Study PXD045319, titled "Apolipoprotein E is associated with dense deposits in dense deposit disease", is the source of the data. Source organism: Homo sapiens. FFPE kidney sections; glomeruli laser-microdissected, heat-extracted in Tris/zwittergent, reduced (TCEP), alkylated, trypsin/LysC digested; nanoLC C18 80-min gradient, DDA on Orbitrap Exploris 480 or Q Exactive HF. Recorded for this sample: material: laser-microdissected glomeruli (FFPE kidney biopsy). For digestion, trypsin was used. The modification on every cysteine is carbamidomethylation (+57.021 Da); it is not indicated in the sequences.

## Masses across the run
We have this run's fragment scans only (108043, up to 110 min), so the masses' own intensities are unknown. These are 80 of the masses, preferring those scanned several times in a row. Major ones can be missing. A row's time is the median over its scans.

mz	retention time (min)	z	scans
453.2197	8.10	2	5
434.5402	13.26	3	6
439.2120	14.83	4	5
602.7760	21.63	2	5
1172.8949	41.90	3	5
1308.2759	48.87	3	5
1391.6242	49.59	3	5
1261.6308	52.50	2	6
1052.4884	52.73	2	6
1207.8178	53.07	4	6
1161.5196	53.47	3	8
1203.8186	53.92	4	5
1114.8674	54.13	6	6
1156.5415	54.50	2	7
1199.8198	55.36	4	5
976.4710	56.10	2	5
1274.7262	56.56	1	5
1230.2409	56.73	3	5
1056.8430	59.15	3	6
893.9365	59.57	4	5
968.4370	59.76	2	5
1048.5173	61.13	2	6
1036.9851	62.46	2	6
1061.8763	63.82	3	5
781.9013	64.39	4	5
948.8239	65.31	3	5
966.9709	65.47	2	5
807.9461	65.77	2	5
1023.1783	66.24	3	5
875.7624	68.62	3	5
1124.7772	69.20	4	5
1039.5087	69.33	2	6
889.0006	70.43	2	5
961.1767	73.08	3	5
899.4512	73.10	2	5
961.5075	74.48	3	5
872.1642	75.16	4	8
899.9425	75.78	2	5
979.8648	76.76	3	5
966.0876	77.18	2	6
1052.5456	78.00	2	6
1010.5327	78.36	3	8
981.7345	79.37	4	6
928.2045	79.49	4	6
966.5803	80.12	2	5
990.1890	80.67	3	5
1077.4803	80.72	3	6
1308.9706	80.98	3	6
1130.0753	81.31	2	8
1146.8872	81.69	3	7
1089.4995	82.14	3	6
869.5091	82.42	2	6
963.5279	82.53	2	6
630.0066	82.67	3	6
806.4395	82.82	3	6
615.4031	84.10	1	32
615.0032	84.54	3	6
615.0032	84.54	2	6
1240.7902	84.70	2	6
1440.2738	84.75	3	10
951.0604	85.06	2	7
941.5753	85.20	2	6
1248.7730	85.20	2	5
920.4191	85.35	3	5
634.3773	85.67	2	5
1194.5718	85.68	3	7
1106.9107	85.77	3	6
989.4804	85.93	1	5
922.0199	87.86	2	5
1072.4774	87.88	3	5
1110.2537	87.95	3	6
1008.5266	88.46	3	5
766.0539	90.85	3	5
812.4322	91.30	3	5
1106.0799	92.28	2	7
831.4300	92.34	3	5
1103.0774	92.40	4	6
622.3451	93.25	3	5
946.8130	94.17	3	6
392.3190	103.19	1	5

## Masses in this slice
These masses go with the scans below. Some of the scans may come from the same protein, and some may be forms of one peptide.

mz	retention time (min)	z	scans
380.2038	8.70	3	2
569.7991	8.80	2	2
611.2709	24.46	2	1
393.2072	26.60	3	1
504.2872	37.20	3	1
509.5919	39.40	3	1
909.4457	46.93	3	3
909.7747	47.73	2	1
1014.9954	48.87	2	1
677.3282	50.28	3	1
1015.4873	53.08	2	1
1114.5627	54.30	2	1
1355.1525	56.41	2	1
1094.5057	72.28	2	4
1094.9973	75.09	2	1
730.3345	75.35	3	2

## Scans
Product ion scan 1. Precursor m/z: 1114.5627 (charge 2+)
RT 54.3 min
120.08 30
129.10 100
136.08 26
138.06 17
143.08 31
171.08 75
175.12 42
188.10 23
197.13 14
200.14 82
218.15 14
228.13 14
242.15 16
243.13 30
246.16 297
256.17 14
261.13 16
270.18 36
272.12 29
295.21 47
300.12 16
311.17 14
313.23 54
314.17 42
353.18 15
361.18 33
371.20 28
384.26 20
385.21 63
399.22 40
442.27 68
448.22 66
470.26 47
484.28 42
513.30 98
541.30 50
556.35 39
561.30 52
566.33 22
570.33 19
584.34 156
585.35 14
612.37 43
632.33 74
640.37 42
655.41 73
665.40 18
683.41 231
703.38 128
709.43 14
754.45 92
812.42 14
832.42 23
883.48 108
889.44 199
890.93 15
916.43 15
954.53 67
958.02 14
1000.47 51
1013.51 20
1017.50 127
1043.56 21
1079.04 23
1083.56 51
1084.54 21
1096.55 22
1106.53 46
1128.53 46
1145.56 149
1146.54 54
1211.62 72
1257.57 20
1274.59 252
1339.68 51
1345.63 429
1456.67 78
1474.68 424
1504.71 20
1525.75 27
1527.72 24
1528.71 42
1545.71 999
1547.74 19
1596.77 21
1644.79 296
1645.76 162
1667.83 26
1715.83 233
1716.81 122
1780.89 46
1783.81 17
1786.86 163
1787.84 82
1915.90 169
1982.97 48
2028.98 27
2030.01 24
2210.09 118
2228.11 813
Fragment assignments:
  1545.71 y15
  2228.11 parent
  1345.63 y13
  1474.68 y14
  246.16 y2
  1644.79 y16
  1274.59 y12
  1715.83 y17
  683.41 b7
  889.44 y9
  1915.90 y19
  1786.86 y18
  584.34 b6
  1145.56 y11
  703.38 y7
  1017.50 y10
  883.48 b9
  513.30 b5
  754.45 b8
  200.14 b2
  1456.67 y14-H2O
  632.33 y6
  655.41 a7
  1211.62 b12
  442.27 b4
  954.53 b10
  448.22 y4
  385.21 internal LEAA
  313.23 b3
  561.30 y5
  1000.47 y10-NH3
  1083.56 b11
  1339.68 b13
  1982.97 b20
  295.21 b3-H2O
  1780.89 b18
  1128.53 y11-NH3
  1528.71 y15-NH3
  314.17 internal LEA
  175.12 y1
  556.35 a6
  361.18 y3
  143.08 internal AA
  243.13 internal LE
  272.12 internal EAA
  371.20 internal EAAV
  1525.75 b15
  2028.98 y20
  1667.83 b17
  1527.72 y15-H2O
  832.42 y8
  1079.04 y21(2+)
  566.33 b6-H2O
  1596.77 b16
  1257.57 y12-NH3
  665.40 b7-H2O
  242.15 internal AAV
  256.17 internal AAL
Top hit: AKLEAAVAEAEQQGEAALSDAR
Estimated confidence: firm
Source protein: Keratin, type II cuticular Hb5 (KRT85, P78386) (or a close relative), a common contaminant

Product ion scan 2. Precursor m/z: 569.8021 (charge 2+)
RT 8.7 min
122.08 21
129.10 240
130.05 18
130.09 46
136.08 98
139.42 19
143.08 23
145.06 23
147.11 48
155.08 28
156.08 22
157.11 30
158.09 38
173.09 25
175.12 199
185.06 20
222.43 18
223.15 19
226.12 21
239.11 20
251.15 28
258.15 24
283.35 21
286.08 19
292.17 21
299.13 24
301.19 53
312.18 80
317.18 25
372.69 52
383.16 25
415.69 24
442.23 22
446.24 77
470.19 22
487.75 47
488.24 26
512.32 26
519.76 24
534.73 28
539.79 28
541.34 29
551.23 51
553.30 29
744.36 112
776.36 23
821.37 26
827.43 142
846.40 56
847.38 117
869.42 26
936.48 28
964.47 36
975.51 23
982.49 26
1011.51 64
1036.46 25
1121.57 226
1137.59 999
Fragment assignments:
  175.12 y1
  827.43 b7
  312.18 y2
  158.09 y1-NH3
  964.47 b8
  157.11 y1-H2O
  982.49 y8
  869.42 y7
  512.32 b4
Top hit: RLLEGEEHR
Estimated confidence: firm
Source protein: Keratin, type II cuticular Hb5 (KRT85, P78386) (or a close relative), a common contaminant

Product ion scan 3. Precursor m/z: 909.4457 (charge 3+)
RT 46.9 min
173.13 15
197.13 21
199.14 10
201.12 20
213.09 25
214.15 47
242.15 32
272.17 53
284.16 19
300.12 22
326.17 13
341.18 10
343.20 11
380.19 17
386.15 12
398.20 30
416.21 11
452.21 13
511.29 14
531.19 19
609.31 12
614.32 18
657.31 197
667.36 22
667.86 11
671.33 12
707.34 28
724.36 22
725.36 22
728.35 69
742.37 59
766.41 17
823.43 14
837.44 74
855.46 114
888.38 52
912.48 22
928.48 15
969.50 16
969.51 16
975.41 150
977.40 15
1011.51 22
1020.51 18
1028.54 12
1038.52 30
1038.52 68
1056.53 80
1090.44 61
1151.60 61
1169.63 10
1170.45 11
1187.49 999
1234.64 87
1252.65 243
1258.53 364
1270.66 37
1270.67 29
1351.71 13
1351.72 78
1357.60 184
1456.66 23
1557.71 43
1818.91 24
Fragment assignments:
  1187.49 y10
  1258.53 y11
  1252.65 b14-H2O
  657.31 y5
  1357.60 y12
  975.41 y8
  855.46 b9
  1056.53 b12
  1351.72 b15-H2O
  837.44 b9-H2O
  728.35 y6
  1038.52 b12-H2O
  1090.44 y9
  1151.60 b13-H2O
  742.37 b8
  272.17 y2
  888.38 y7
  214.15 a2
  1557.71 y14
  242.15 b2
  1270.67 b14
  213.09 internal PD
  1456.66 y13
  300.12 internal PDS
  912.48 b10
  724.36 b8-H2O
  201.12 internal SI
  531.19 internal PDSCA
  969.50 b11
  173.13 internal SI-CO
  326.17 b3-NH3
  386.15 internal PCQ
  1028.54 a12
  671.33 b7
  343.20 b3
  199.14 internal VV
Top hit: QITSGPSAIGGSITVVAPDSCAPCQPR
Estimated confidence: firm
Source protein: Keratin, type II cuticular Hb5 (KRT85, P78386) (or a close relative), a common contaminant

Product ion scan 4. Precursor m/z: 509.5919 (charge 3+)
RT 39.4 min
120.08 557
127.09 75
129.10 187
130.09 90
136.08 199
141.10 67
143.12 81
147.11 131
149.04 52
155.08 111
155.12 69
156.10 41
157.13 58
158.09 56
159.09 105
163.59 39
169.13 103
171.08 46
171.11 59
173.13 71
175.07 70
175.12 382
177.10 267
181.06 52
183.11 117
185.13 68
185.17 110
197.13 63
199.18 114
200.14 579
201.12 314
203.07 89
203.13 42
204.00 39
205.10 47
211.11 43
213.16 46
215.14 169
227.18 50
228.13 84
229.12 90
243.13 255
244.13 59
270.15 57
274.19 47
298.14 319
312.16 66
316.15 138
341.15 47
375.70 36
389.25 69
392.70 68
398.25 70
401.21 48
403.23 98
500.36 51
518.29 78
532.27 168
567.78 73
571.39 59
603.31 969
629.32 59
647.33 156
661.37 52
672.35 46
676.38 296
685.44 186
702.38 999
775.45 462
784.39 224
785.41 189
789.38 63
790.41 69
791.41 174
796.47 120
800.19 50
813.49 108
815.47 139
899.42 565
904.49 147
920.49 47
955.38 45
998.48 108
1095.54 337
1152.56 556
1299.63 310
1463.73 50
Fragment assignments:
  200.14 a2
  899.42 y7
  120.08 imm(F)
  1152.56 y10
  175.12 y1
  1095.54 y9
  1299.63 y11
  784.39 y6
  647.33 y5
  998.48 y8
  228.13 b2
  518.29 y4
  567.78 y10-H2O(2+)
  389.25 y3
  392.70 y6(2+)
  312.16 internal PVD
  629.32 y5-H2O
  158.09 y1-NH3
  211.11 b2-NH3
Top hit: NLFGPVDHEELTR
Estimated confidence: firm
Source protein: Cyclin-dependent kinase inhibitor 1B (CDKN1B, P46527)

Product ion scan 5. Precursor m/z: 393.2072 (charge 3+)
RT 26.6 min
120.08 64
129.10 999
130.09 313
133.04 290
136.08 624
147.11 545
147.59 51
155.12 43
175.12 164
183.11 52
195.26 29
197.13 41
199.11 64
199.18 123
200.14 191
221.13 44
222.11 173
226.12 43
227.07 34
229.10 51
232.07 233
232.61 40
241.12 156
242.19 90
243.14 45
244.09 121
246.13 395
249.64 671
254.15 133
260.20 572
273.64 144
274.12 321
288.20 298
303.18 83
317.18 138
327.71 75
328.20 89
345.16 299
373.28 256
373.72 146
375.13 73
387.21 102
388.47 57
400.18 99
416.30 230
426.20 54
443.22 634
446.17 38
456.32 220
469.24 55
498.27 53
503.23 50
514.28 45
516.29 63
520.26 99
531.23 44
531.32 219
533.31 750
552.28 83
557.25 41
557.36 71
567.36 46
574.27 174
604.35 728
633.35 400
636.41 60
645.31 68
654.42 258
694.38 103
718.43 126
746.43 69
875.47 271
Fragment assignments:
  129.10 y1-H2O
  533.31 y4
  604.35 y5
  443.22 b4
  260.20 y2
  147.11 y1
  130.09 y1-NH3
  345.16 internal ACL
  133.04 imm(C(cam))
  373.28 y3
  200.14 b2
  574.27 b5
  222.11 b4(2+)
  387.21 parent-H2O(3+)
  242.19 y2-H2O
  328.20 b3
  375.13 internal QDM
  645.31 b6
  516.29 y4-NH3
  426.20 b4-NH3
  183.11 b2-NH3
  503.23 internal KQDM
  446.17 internal QDMA
Top hit: AKQDMACLLK
Estimated confidence: firm
Source protein: Keratin, type II cuticular Hb5 (KRT85, P78386) (or a close relative), a common contaminant
Apparently also in the isolation window: HRPELIEYDKLR, charge 4, m/z 392.97; its peaks: y1 175.12, y2 288.20, y3 416.30, b4 520.26, y4 531.32, b5 633.35, b6 746.43, b7 875.47

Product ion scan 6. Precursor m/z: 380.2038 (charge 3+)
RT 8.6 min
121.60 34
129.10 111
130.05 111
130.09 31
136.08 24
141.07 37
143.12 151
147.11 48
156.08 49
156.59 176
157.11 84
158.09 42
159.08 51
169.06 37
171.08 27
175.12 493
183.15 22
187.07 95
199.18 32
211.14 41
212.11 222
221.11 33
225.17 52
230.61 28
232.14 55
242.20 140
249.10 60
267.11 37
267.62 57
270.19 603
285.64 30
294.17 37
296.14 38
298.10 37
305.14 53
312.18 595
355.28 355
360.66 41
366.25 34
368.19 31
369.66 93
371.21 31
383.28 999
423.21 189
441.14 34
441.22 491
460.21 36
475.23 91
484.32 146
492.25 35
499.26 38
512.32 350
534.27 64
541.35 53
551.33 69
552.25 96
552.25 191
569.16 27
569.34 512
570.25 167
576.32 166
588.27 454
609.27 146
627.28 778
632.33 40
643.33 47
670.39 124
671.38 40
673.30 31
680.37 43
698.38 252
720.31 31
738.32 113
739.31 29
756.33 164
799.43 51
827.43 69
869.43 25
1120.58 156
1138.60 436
The same neutral mass as scan 2, in a different charge state and at about the same time. The peaks in common include that scan's b4, b7, y1 and y2.
Fragment assignments:
  383.28 b3
  627.28 y5
  270.19 b2
  312.18 y2
  569.34 b5
  175.12 y1
  441.22 y3
  1138.60 parent
  355.28 a3
  512.32 b4
  698.38 b6
  212.11 y3-H2O(2+)
  552.25 y4-H2O
  423.21 y3-H2O
  156.59 y2(2+)
  756.33 y6
  609.27 y5-H2O
  484.32 a4
  242.20 a2
  670.39 a6
  738.32 y6-H2O
  187.07 internal EG
  369.66 y6-H2O(2+)
  157.11 y1-H2O
  827.43 b7
  551.33 b5-H2O
  249.10 internal EH-H2O
  541.35 a5
  305.14 y5-H2O(2+)
  799.43 a7
  159.08 internal EG-CO
  680.37 b6-H2O
  158.09 y1-NH3
  294.17 y2-H2O
  267.11 internal EH
  169.06 internal EG-H2O
  366.25 b3-NH3
  285.64 y4(2+)
Top hit: RLLEGEEHR
Estimated confidence: firm
Source protein: Keratin, type II cuticular Hb5 (KRT85, P78386) (or a close relative), a common contaminant

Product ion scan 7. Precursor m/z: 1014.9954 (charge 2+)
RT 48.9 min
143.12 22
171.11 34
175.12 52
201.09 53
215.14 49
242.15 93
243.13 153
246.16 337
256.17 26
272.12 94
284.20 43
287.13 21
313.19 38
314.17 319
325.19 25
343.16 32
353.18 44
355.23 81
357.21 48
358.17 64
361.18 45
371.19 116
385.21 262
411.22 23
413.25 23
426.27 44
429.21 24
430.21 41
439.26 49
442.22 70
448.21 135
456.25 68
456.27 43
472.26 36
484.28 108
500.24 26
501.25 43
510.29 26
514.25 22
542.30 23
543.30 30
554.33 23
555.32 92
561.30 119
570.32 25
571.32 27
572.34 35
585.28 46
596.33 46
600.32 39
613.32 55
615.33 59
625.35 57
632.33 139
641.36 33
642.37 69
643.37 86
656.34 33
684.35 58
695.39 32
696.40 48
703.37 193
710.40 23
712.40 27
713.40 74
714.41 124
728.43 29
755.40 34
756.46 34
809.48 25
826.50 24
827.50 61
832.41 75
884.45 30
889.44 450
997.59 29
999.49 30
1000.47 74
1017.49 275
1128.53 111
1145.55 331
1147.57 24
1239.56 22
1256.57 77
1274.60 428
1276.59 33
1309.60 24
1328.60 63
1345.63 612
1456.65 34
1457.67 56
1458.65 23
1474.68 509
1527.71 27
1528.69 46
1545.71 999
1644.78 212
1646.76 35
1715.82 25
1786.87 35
Relative to scan 1, this peptide measures about 199.13 Da lighter. Shared peaks include scan 1's y11, y12, y13, y14, y15, y16, y17 and y18. Moved by the same mass: that scan's b4 to 243.13 (b2 here), b5 to 314.17 (b3 here), b6 to 385.21 (b4 here), b7 to 484.28 (b5 here), b8 to 555.32 (b6 here).
Fragment assignments:
  1545.71 y15
  1345.63 y13
  1474.68 y14
  889.44 y9
  1274.60 y12
  246.16 y2
  1145.55 y11
  314.17 b3
  1017.49 y10
  385.21 b4
  1644.78 y16
  703.37 y7
  243.13 b2
  632.33 y6
  448.21 y4
  561.30 y5
  371.19 internal EAAV
  1128.53 y11-NH3
  484.28 b5
  272.12 internal EAA
  242.15 internal AAV
  555.32 b6
  832.41 y8
  1000.47 y10-NH3
  1328.60 y13-NH3
  684.35 b7
  1457.67 y14-H2O isotope
  201.09 internal EA
  175.12 y1
  215.14 a2
  357.21 a4
  1528.69 y15-NH3
  361.18 y3
  313.19 internal AAVA
  1786.87 y18
  171.11 internal AV
  755.40 b8
  1456.65 y14-H2O
  999.49 y10-H2O
  1527.71 y15-H2O
  256.17 internal AAL
  1715.82 y17
  143.12 internal AV-CO
Top hit: LEAAVAEAEQQGEAALSDAR
Estimated confidence: firm
Source protein: Keratin, type II cuticular Hb5 (KRT85, P78386) (or a close relative), a common contaminant

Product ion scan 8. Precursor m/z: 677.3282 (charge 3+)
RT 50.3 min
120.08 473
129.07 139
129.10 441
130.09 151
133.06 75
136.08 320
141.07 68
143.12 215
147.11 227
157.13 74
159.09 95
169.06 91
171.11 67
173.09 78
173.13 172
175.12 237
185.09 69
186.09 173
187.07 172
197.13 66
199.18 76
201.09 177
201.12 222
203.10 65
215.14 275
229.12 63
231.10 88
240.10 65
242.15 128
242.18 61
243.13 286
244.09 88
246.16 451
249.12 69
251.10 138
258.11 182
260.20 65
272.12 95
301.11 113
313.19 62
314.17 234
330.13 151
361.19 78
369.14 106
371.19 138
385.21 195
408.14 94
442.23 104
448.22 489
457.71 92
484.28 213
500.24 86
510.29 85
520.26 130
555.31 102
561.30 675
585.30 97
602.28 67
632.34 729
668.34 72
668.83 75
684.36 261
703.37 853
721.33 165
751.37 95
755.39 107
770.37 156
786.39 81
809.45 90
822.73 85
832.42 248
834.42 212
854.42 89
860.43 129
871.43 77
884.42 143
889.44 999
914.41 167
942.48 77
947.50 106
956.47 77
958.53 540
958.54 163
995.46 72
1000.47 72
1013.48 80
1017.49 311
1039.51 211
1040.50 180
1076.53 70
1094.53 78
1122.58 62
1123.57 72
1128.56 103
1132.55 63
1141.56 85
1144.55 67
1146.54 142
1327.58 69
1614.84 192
Relative to scan 7, this peptide measures about 0.99 Da heavier. The peaks in common include scan 7's y3, y4, y5, y6, y7, y8, y9 and y10. Shifted by that mass: that scan's y11 to 1146.54.
Fragment assignments:
  889.44 y9
  703.37 y7
  632.34 y6
  561.30 y5
  448.22 y4
  246.16 y2
  1017.49 y10
  243.13 b2
  215.14 a2
  684.36 b7
  832.42 y8
  175.12 y1
  314.17 b3
  201.12 internal LS
  143.12 internal AV-CO
  484.28 b5
  385.21 b4
  258.11 internal Q[Deamidated]Q
  201.09 internal EA
  186.09 internal QG
  187.07 internal GE
  173.13 internal LS-CO
  330.13 internal EAE
  884.42 b9
  1146.54 y11
  371.19 internal EAAV
  242.15 internal AAV
  755.39 b8
  555.31 b6
  272.12 internal EAA
  169.06 internal GE-H2O
  500.24 y10-H2O(2+)
  1141.56 b11
  1013.48 b10
  361.19 y3
  173.09 internal EA-CO
  871.43 y9-H2O
  995.46 b10-H2O
  1000.47 y10-NH3
  171.11 internal AV
Top hit: LEAAVAEAEQ[Deamidated]QGEAALSDAR
Estimated confidence: firm
Source protein: Keratin, type II cuticular Hb5 (KRT85, P78386) (or a close relative), a common contaminant

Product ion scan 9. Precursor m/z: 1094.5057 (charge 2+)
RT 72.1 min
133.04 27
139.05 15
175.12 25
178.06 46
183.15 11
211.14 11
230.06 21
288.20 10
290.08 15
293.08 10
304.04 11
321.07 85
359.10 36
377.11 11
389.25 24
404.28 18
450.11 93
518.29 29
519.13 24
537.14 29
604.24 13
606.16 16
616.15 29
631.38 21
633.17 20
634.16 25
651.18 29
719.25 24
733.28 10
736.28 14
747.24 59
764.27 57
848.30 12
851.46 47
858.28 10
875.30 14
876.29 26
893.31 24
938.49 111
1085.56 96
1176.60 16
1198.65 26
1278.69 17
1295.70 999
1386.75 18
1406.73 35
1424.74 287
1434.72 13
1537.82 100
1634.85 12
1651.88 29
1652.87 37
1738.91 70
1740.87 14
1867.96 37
Fragment assignments:
  1295.70 y11
  1424.74 y12
  938.49 y8
  1537.82 y13
  1085.56 y9
  450.11 b3
  321.07 b2
  1738.91 y15
  747.24 b6-NH3
  764.27 b6
  851.46 y7
  1867.96 y16
  359.10 internal CES-H2O
  1406.73 y12-H2O
  537.14 b4
  651.18 b5
  518.29 y4
  1651.88 y14
  133.04 a1
  876.29 b7-NH3
  1198.65 y10
  634.16 b5-NH3
  175.12 y1
  893.31 b7
  389.25 y3
  519.13 b4-H2O
  631.38 y5
  633.17 b5-H2O
  290.08 internal CE
  736.28 a6
  875.30 b7-H2O
  1634.85 y14-NH3
  183.15 internal PL-CO
  377.11 internal CES
  211.14 internal PL
  288.20 y2
  293.08 a2
Top hit: CCESNLEPLFSGYIETLR
Estimated confidence: firm
Source protein: Keratin, type II cuticular Hb5 (KRT85, P78386) (or a close relative), a common contaminant

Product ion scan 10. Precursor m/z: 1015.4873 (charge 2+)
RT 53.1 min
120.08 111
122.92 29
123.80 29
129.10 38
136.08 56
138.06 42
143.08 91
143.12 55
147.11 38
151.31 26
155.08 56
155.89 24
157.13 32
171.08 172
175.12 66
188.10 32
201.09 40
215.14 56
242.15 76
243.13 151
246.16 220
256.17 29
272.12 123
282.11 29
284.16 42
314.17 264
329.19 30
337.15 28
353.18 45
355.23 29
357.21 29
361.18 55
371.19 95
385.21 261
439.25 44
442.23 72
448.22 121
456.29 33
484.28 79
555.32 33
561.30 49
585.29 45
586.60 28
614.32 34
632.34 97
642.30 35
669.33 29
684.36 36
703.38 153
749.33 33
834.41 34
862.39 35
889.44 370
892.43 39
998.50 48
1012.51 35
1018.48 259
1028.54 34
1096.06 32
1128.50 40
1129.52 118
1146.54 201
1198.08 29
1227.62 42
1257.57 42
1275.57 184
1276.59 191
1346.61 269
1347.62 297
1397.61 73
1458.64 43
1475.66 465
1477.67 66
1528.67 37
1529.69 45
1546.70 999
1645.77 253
The same neutral mass as scan 8, in a different charge state, but 3 min later. A modification may sit on another residue here, which would move the fragments between the two sites. The peaks in common include that scan's y2, y3, y4, y5, y6, y7, y9 and y11.
Fragment assignments:
  1546.70 y15
  1475.66 y14
  889.44 y9
  1347.62 y13 isotope
  1346.61 y13
  314.17 b3
  385.21 b4
  1018.48 y10
  1645.77 y16
  246.16 y2
  1146.54 y11
  1275.57 y12
  703.38 y7
  243.13 b2
  272.12 internal EAA
  448.22 y4
  1129.52 y11-NH3
  632.34 y6
  371.19 internal EAAV
  143.08 internal AA
  484.28 b5
  242.15 internal AAV
  175.12 y1
  215.14 a2
  361.18 y3
  561.30 y5
  1529.69 y15-NH3
  1458.64 y14-NH3
  1257.57 y12-H2O
  201.09 internal EA
  1528.67 y15-H2O
  684.36 b7
  1012.51 b10
  614.32 y6-H2O
  555.32 b6
  357.21 a4
  256.17 internal AAL
Top hit: LEAAVAEAEQQ[Deamidated]GEAALSDAR
Estimated confidence: firm
Source protein: Keratin, type II cuticular Hb5 (KRT85, P78386) (or a close relative), a common contaminant

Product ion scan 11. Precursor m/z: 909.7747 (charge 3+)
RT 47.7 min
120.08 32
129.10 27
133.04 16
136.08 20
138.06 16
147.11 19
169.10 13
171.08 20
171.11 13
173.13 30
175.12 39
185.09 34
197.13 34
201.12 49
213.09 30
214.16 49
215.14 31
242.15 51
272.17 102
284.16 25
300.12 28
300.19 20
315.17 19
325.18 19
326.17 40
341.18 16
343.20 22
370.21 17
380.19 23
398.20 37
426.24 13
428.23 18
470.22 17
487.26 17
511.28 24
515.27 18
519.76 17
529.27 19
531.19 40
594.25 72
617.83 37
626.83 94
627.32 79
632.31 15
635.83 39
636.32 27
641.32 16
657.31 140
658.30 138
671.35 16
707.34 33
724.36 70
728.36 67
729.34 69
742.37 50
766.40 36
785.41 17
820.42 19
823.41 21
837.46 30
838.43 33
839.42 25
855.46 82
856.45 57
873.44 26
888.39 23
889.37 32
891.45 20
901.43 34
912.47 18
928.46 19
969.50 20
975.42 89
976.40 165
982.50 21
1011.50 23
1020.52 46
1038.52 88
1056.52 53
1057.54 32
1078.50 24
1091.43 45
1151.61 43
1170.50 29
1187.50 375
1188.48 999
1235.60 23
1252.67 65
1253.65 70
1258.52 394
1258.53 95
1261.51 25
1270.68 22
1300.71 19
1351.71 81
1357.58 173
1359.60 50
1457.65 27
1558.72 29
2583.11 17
Relative to scan 3, this peptide measures about 0.99 Da heavier. Shared peaks include that scan's b7, b8, b9, b10, b11, b12, b14 and y2. Shifted by that mass: scan 3's y5 to 658.30, y6 to 729.34, y7 to 889.37, y8 to 976.40, y9 to 1091.43.
Fragment assignments:
  1188.48 y10
  976.40 y8
  658.30 y5
  272.17 y2
  1038.52 b12-H2O
  855.46 b9
  1351.71 b15-H2O
  724.36 b8-H2O
  1253.65 b14-NH3
  729.34 y6
  1252.67 b14-H2O
  1056.52 b12
  242.15 b2
  742.37 b8
  214.16 a2
  201.12 internal SI
  1091.43 y9
  1151.61 b13-H2O
  326.17 b3-NH3
  531.19 internal PDSCA
  175.12 y1
  197.13 internal IT-H2O
  185.09 internal PS
  838.43 b9-NH3
  889.37 y7
  215.14 internal IT
  173.13 internal SI-CO
  837.46 b9-H2O
  213.09 internal PD
  1558.72 y14
  300.12 internal PDS
  1457.65 y13
  1270.68 b14
  343.20 b3
  300.19 internal TVV
  969.50 b11
  325.18 b3-H2O
  315.17 internal IGGS
  912.47 b10
  470.22 b5-NH3
  133.04 imm(C(cam))
  671.35 b7
  426.24 internal PSAIG
  171.11 internal IG
  169.10 internal AP
Top hit: QITSGPSAIGGSITVVAPDSCAPCQ[Deamidated]PR
Estimated confidence: fair
Source protein: Keratin, type II cuticular Hb5 (KRT85, P78386) (or a close relative), a common contaminant, if the peptide is right

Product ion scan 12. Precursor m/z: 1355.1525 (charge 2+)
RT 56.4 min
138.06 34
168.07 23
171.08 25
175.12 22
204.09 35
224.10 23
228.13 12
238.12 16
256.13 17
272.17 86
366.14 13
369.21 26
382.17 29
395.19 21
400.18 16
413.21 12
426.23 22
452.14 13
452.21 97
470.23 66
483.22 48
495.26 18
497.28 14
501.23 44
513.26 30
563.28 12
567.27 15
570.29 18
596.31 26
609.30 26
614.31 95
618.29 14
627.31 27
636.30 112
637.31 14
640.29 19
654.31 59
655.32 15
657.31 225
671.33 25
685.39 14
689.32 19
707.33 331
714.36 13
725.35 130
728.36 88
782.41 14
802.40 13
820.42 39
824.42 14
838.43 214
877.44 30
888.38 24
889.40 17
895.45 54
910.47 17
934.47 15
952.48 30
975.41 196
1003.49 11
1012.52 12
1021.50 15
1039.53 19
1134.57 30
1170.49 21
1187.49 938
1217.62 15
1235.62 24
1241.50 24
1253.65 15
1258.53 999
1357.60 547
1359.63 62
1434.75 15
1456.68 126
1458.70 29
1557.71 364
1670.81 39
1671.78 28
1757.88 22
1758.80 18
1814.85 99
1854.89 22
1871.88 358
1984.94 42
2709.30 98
Relative to scan 3, this peptide measures about 17.02 Da lighter. The peaks in common include that scan's y6, y7, y8, y10, y11, y12, y13 and y14. Moved by the same mass: that scan's b7 to 654.31, b8 to 725.35, b9 to 838.43, b10 to 895.45, b11 to 952.48.
Fragment assignments:
  1258.53 y11
  1187.49 y10
  1357.60 y12
  1557.71 y14
  1871.88 y18
  707.33 b8-H2O
  657.31 y5
  838.43 b9
  975.41 y8
  725.35 b8
  1456.68 y13
  636.30 b7-H2O
  1814.85 y17
  2709.30 parent
  452.21 b5-H2O
  728.36 y6
  272.17 y2
  470.23 b5
  654.31 b7
  895.45 b10
  1984.94 y19
  1670.81 y15
  820.42 b9-H2O
  1134.57 b13-H2O
  952.48 b11
  877.44 b10-H2O
  369.21 internal PSAI
  1235.62 b14-H2O
  888.38 y7
  1241.50 y11-NH3
  426.23 internal PSAIG
  175.12 y1
  395.19 b4-H2O
  640.29 y5-NH3
  256.13 internal PSA
  238.12 internal PSA-H2O
  1253.65 b14
  1021.50 b12-H2O
  1434.75 b16-NH3
  567.27 b6
  934.47 b11-H2O
  413.21 b4
  228.13 internal IGG
Top hit: [Gln->pyro-Glu]-QITSGPSAIGGSITVVAPDSCAPCQPR
Estimated confidence: firm
Source protein: Keratin, type II cuticular Hb5 (KRT85, P78386) (or a close relative), a common contaminant

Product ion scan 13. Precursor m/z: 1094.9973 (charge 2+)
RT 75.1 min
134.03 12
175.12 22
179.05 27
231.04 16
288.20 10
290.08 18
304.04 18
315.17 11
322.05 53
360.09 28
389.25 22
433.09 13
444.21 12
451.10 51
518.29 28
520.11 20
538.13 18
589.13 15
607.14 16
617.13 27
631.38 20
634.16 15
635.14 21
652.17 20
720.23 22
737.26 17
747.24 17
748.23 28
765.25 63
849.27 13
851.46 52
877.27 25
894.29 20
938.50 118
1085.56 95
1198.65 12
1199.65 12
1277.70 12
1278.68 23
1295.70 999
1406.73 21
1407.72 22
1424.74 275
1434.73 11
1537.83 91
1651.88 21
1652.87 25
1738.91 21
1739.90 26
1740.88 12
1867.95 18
Fragment assignments: none
Top hit: no confident match

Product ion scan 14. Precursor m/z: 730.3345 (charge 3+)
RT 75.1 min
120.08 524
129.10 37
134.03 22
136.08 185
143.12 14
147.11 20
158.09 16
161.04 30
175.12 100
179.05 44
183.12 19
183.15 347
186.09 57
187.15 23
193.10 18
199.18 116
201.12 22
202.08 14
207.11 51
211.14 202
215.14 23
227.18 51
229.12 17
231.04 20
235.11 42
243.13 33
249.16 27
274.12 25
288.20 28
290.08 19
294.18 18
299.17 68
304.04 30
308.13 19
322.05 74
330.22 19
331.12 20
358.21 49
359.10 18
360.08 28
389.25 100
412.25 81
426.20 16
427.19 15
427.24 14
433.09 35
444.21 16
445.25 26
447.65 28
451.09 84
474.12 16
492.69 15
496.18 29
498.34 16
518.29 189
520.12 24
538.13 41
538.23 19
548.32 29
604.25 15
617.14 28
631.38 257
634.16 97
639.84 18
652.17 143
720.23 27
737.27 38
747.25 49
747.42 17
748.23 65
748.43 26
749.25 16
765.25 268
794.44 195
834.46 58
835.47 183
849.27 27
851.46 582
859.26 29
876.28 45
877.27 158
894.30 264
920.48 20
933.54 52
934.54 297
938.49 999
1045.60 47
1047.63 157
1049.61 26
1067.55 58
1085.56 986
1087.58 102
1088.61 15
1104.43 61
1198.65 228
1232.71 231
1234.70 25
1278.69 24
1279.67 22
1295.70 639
Fragment assignments: none
Top hit: no peptide assigned

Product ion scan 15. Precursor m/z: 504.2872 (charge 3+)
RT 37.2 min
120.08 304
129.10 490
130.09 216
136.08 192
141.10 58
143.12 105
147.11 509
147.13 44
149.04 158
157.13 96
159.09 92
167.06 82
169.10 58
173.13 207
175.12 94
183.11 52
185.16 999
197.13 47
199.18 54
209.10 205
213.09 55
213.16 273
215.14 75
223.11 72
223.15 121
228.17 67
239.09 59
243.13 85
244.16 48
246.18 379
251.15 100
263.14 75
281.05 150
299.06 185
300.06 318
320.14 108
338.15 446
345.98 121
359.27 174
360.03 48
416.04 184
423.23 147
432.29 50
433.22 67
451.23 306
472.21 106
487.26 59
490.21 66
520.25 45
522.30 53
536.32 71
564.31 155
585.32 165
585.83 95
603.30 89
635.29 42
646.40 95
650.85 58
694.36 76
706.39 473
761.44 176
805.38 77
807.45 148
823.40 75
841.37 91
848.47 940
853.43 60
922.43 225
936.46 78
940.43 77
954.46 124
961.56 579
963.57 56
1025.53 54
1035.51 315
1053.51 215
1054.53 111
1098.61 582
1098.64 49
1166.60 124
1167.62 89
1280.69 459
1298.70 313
Fragment assignments:
  185.16 a2
  848.47 y8
  1098.61 y10
  961.56 y9
  147.11 y1
  129.10 y1-H2O
  706.39 y13(2+)
  1280.69 y12-H2O
  338.15 internal Q[Deamidated]AH
  246.18 y2
  1035.51 b10-H2O
  1298.70 y12
  451.23 internal LQ[Deamidated]AH
  213.16 b2
  130.09 y1-NH3
  1053.51 b10
  209.10 internal AH
  761.44 y7
  359.27 y3
  585.32 y11(2+)
  223.15 internal HI-CO
  251.15 internal HI
  243.13 internal LQ[Deamidated]
  215.14 internal LQ[Deamidated]-CO
  228.17 y2-H2O
  433.22 b8(2+)
Top hit: VLQ[Deamidated]AHISDTSVIVK
Estimated confidence: firm
Source protein: Keratin, type II cuticular Hb5 (KRT85, P78386) (or a close relative), a common contaminant

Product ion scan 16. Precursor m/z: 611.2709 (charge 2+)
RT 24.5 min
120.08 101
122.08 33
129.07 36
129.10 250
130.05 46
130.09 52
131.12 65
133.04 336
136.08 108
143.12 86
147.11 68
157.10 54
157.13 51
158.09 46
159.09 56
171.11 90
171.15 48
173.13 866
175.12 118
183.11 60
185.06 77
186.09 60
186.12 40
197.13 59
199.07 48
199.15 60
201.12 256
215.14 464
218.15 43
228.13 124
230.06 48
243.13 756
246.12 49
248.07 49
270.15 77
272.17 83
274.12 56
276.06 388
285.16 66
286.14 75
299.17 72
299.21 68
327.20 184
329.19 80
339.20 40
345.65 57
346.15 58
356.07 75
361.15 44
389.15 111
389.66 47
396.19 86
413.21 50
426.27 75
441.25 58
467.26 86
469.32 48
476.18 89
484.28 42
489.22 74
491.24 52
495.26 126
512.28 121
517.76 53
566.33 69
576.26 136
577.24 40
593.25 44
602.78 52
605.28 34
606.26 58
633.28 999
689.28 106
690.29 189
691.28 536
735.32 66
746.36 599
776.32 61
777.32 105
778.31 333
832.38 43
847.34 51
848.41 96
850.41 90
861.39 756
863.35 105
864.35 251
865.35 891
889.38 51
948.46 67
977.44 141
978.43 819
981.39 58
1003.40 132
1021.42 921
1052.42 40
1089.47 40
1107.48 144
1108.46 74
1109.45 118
Fragment assignments:
  633.28 y6
  1021.42 y9
  173.13 a2
  861.39 y8
  746.36 y7
  133.04 imm(C(cam))
  201.12 b2
  576.26 y5
  1003.40 y9-H2O
  175.12 y1
  476.18 b4
  272.17 y2
  329.19 y3
  286.14 internal N[Deamidated]LG
  489.22 y4
  183.11 b2-H2O
  158.09 y1-NH3
  361.15 b3
Top hit: SLCN[Deamidated]LGSCGPR
Estimated confidence: firm
Source protein: Keratin, type II cuticular Hb5 (KRT85, P78386) (or a close relative), a common contaminant

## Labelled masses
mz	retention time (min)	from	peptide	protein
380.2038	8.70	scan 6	RLLEGEEHR	KRT85 (or a close relative), a contaminant
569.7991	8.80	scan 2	RLLEGEEHR	KRT85 (or a close relative), a contaminant
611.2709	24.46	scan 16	SLCN[Deamidated]LGSCGPR	KRT85 (or a close relative), a contaminant
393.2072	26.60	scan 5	AKQDMACLLK	KRT85 (or a close relative), a contaminant
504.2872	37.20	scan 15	VLQ[Deamidated]AHISDTSVIVK	KRT85 (or a close relative), a contaminant
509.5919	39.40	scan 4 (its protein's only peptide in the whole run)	NLFGPVDHEELTR	CDKN1B (rests on one peptide)
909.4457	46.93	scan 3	QITSGPSAIGGSITVVAPDSCAPCQPR	KRT85 (or a close relative), a contaminant
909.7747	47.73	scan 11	QITSGPSAIGGSITVVAPDSCAPCQ[Deamidated]PR (uncertain)	KRT85 (or a close relative), a contaminant, if the peptide is right
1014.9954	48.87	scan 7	LEAAVAEAEQQGEAALSDAR	KRT85 (or a close relative), a contaminant
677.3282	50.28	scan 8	LEAAVAEAEQ[Deamidated]QGEAALSDAR	KRT85 (or a close relative), a contaminant
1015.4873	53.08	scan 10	LEAAVAEAEQQ[Deamidated]GEAALSDAR	KRT85 (or a close relative), a contaminant
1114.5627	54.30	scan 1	AKLEAAVAEAEQQGEAALSDAR	KRT85 (or a close relative), a contaminant
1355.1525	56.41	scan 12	[Gln->pyro-Glu]-QITSGPSAIGGSITVVAPDSCAPCQPR	KRT85 (or a close relative), a contaminant
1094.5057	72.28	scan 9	CCESNLEPLFSGYIETLR	KRT85 (or a close relative), a contaminant
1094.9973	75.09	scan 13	unknown	-
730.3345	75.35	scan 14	unknown	-

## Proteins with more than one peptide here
- Scans 1, 2, 3, 5, 6, 7, 8, 9, 10, 12, 15 and 16: 8 peptides of Keratin, type II cuticular Hb5 (KRT85, P78386), a common contaminant. These scans cover residues 55-65, 163-180, 266-279, 361-382, 395-404, 425-433 and 466-492 of its 507 residues. 2 of the peptides could also come from a close relative. Scan 11 may belong here too.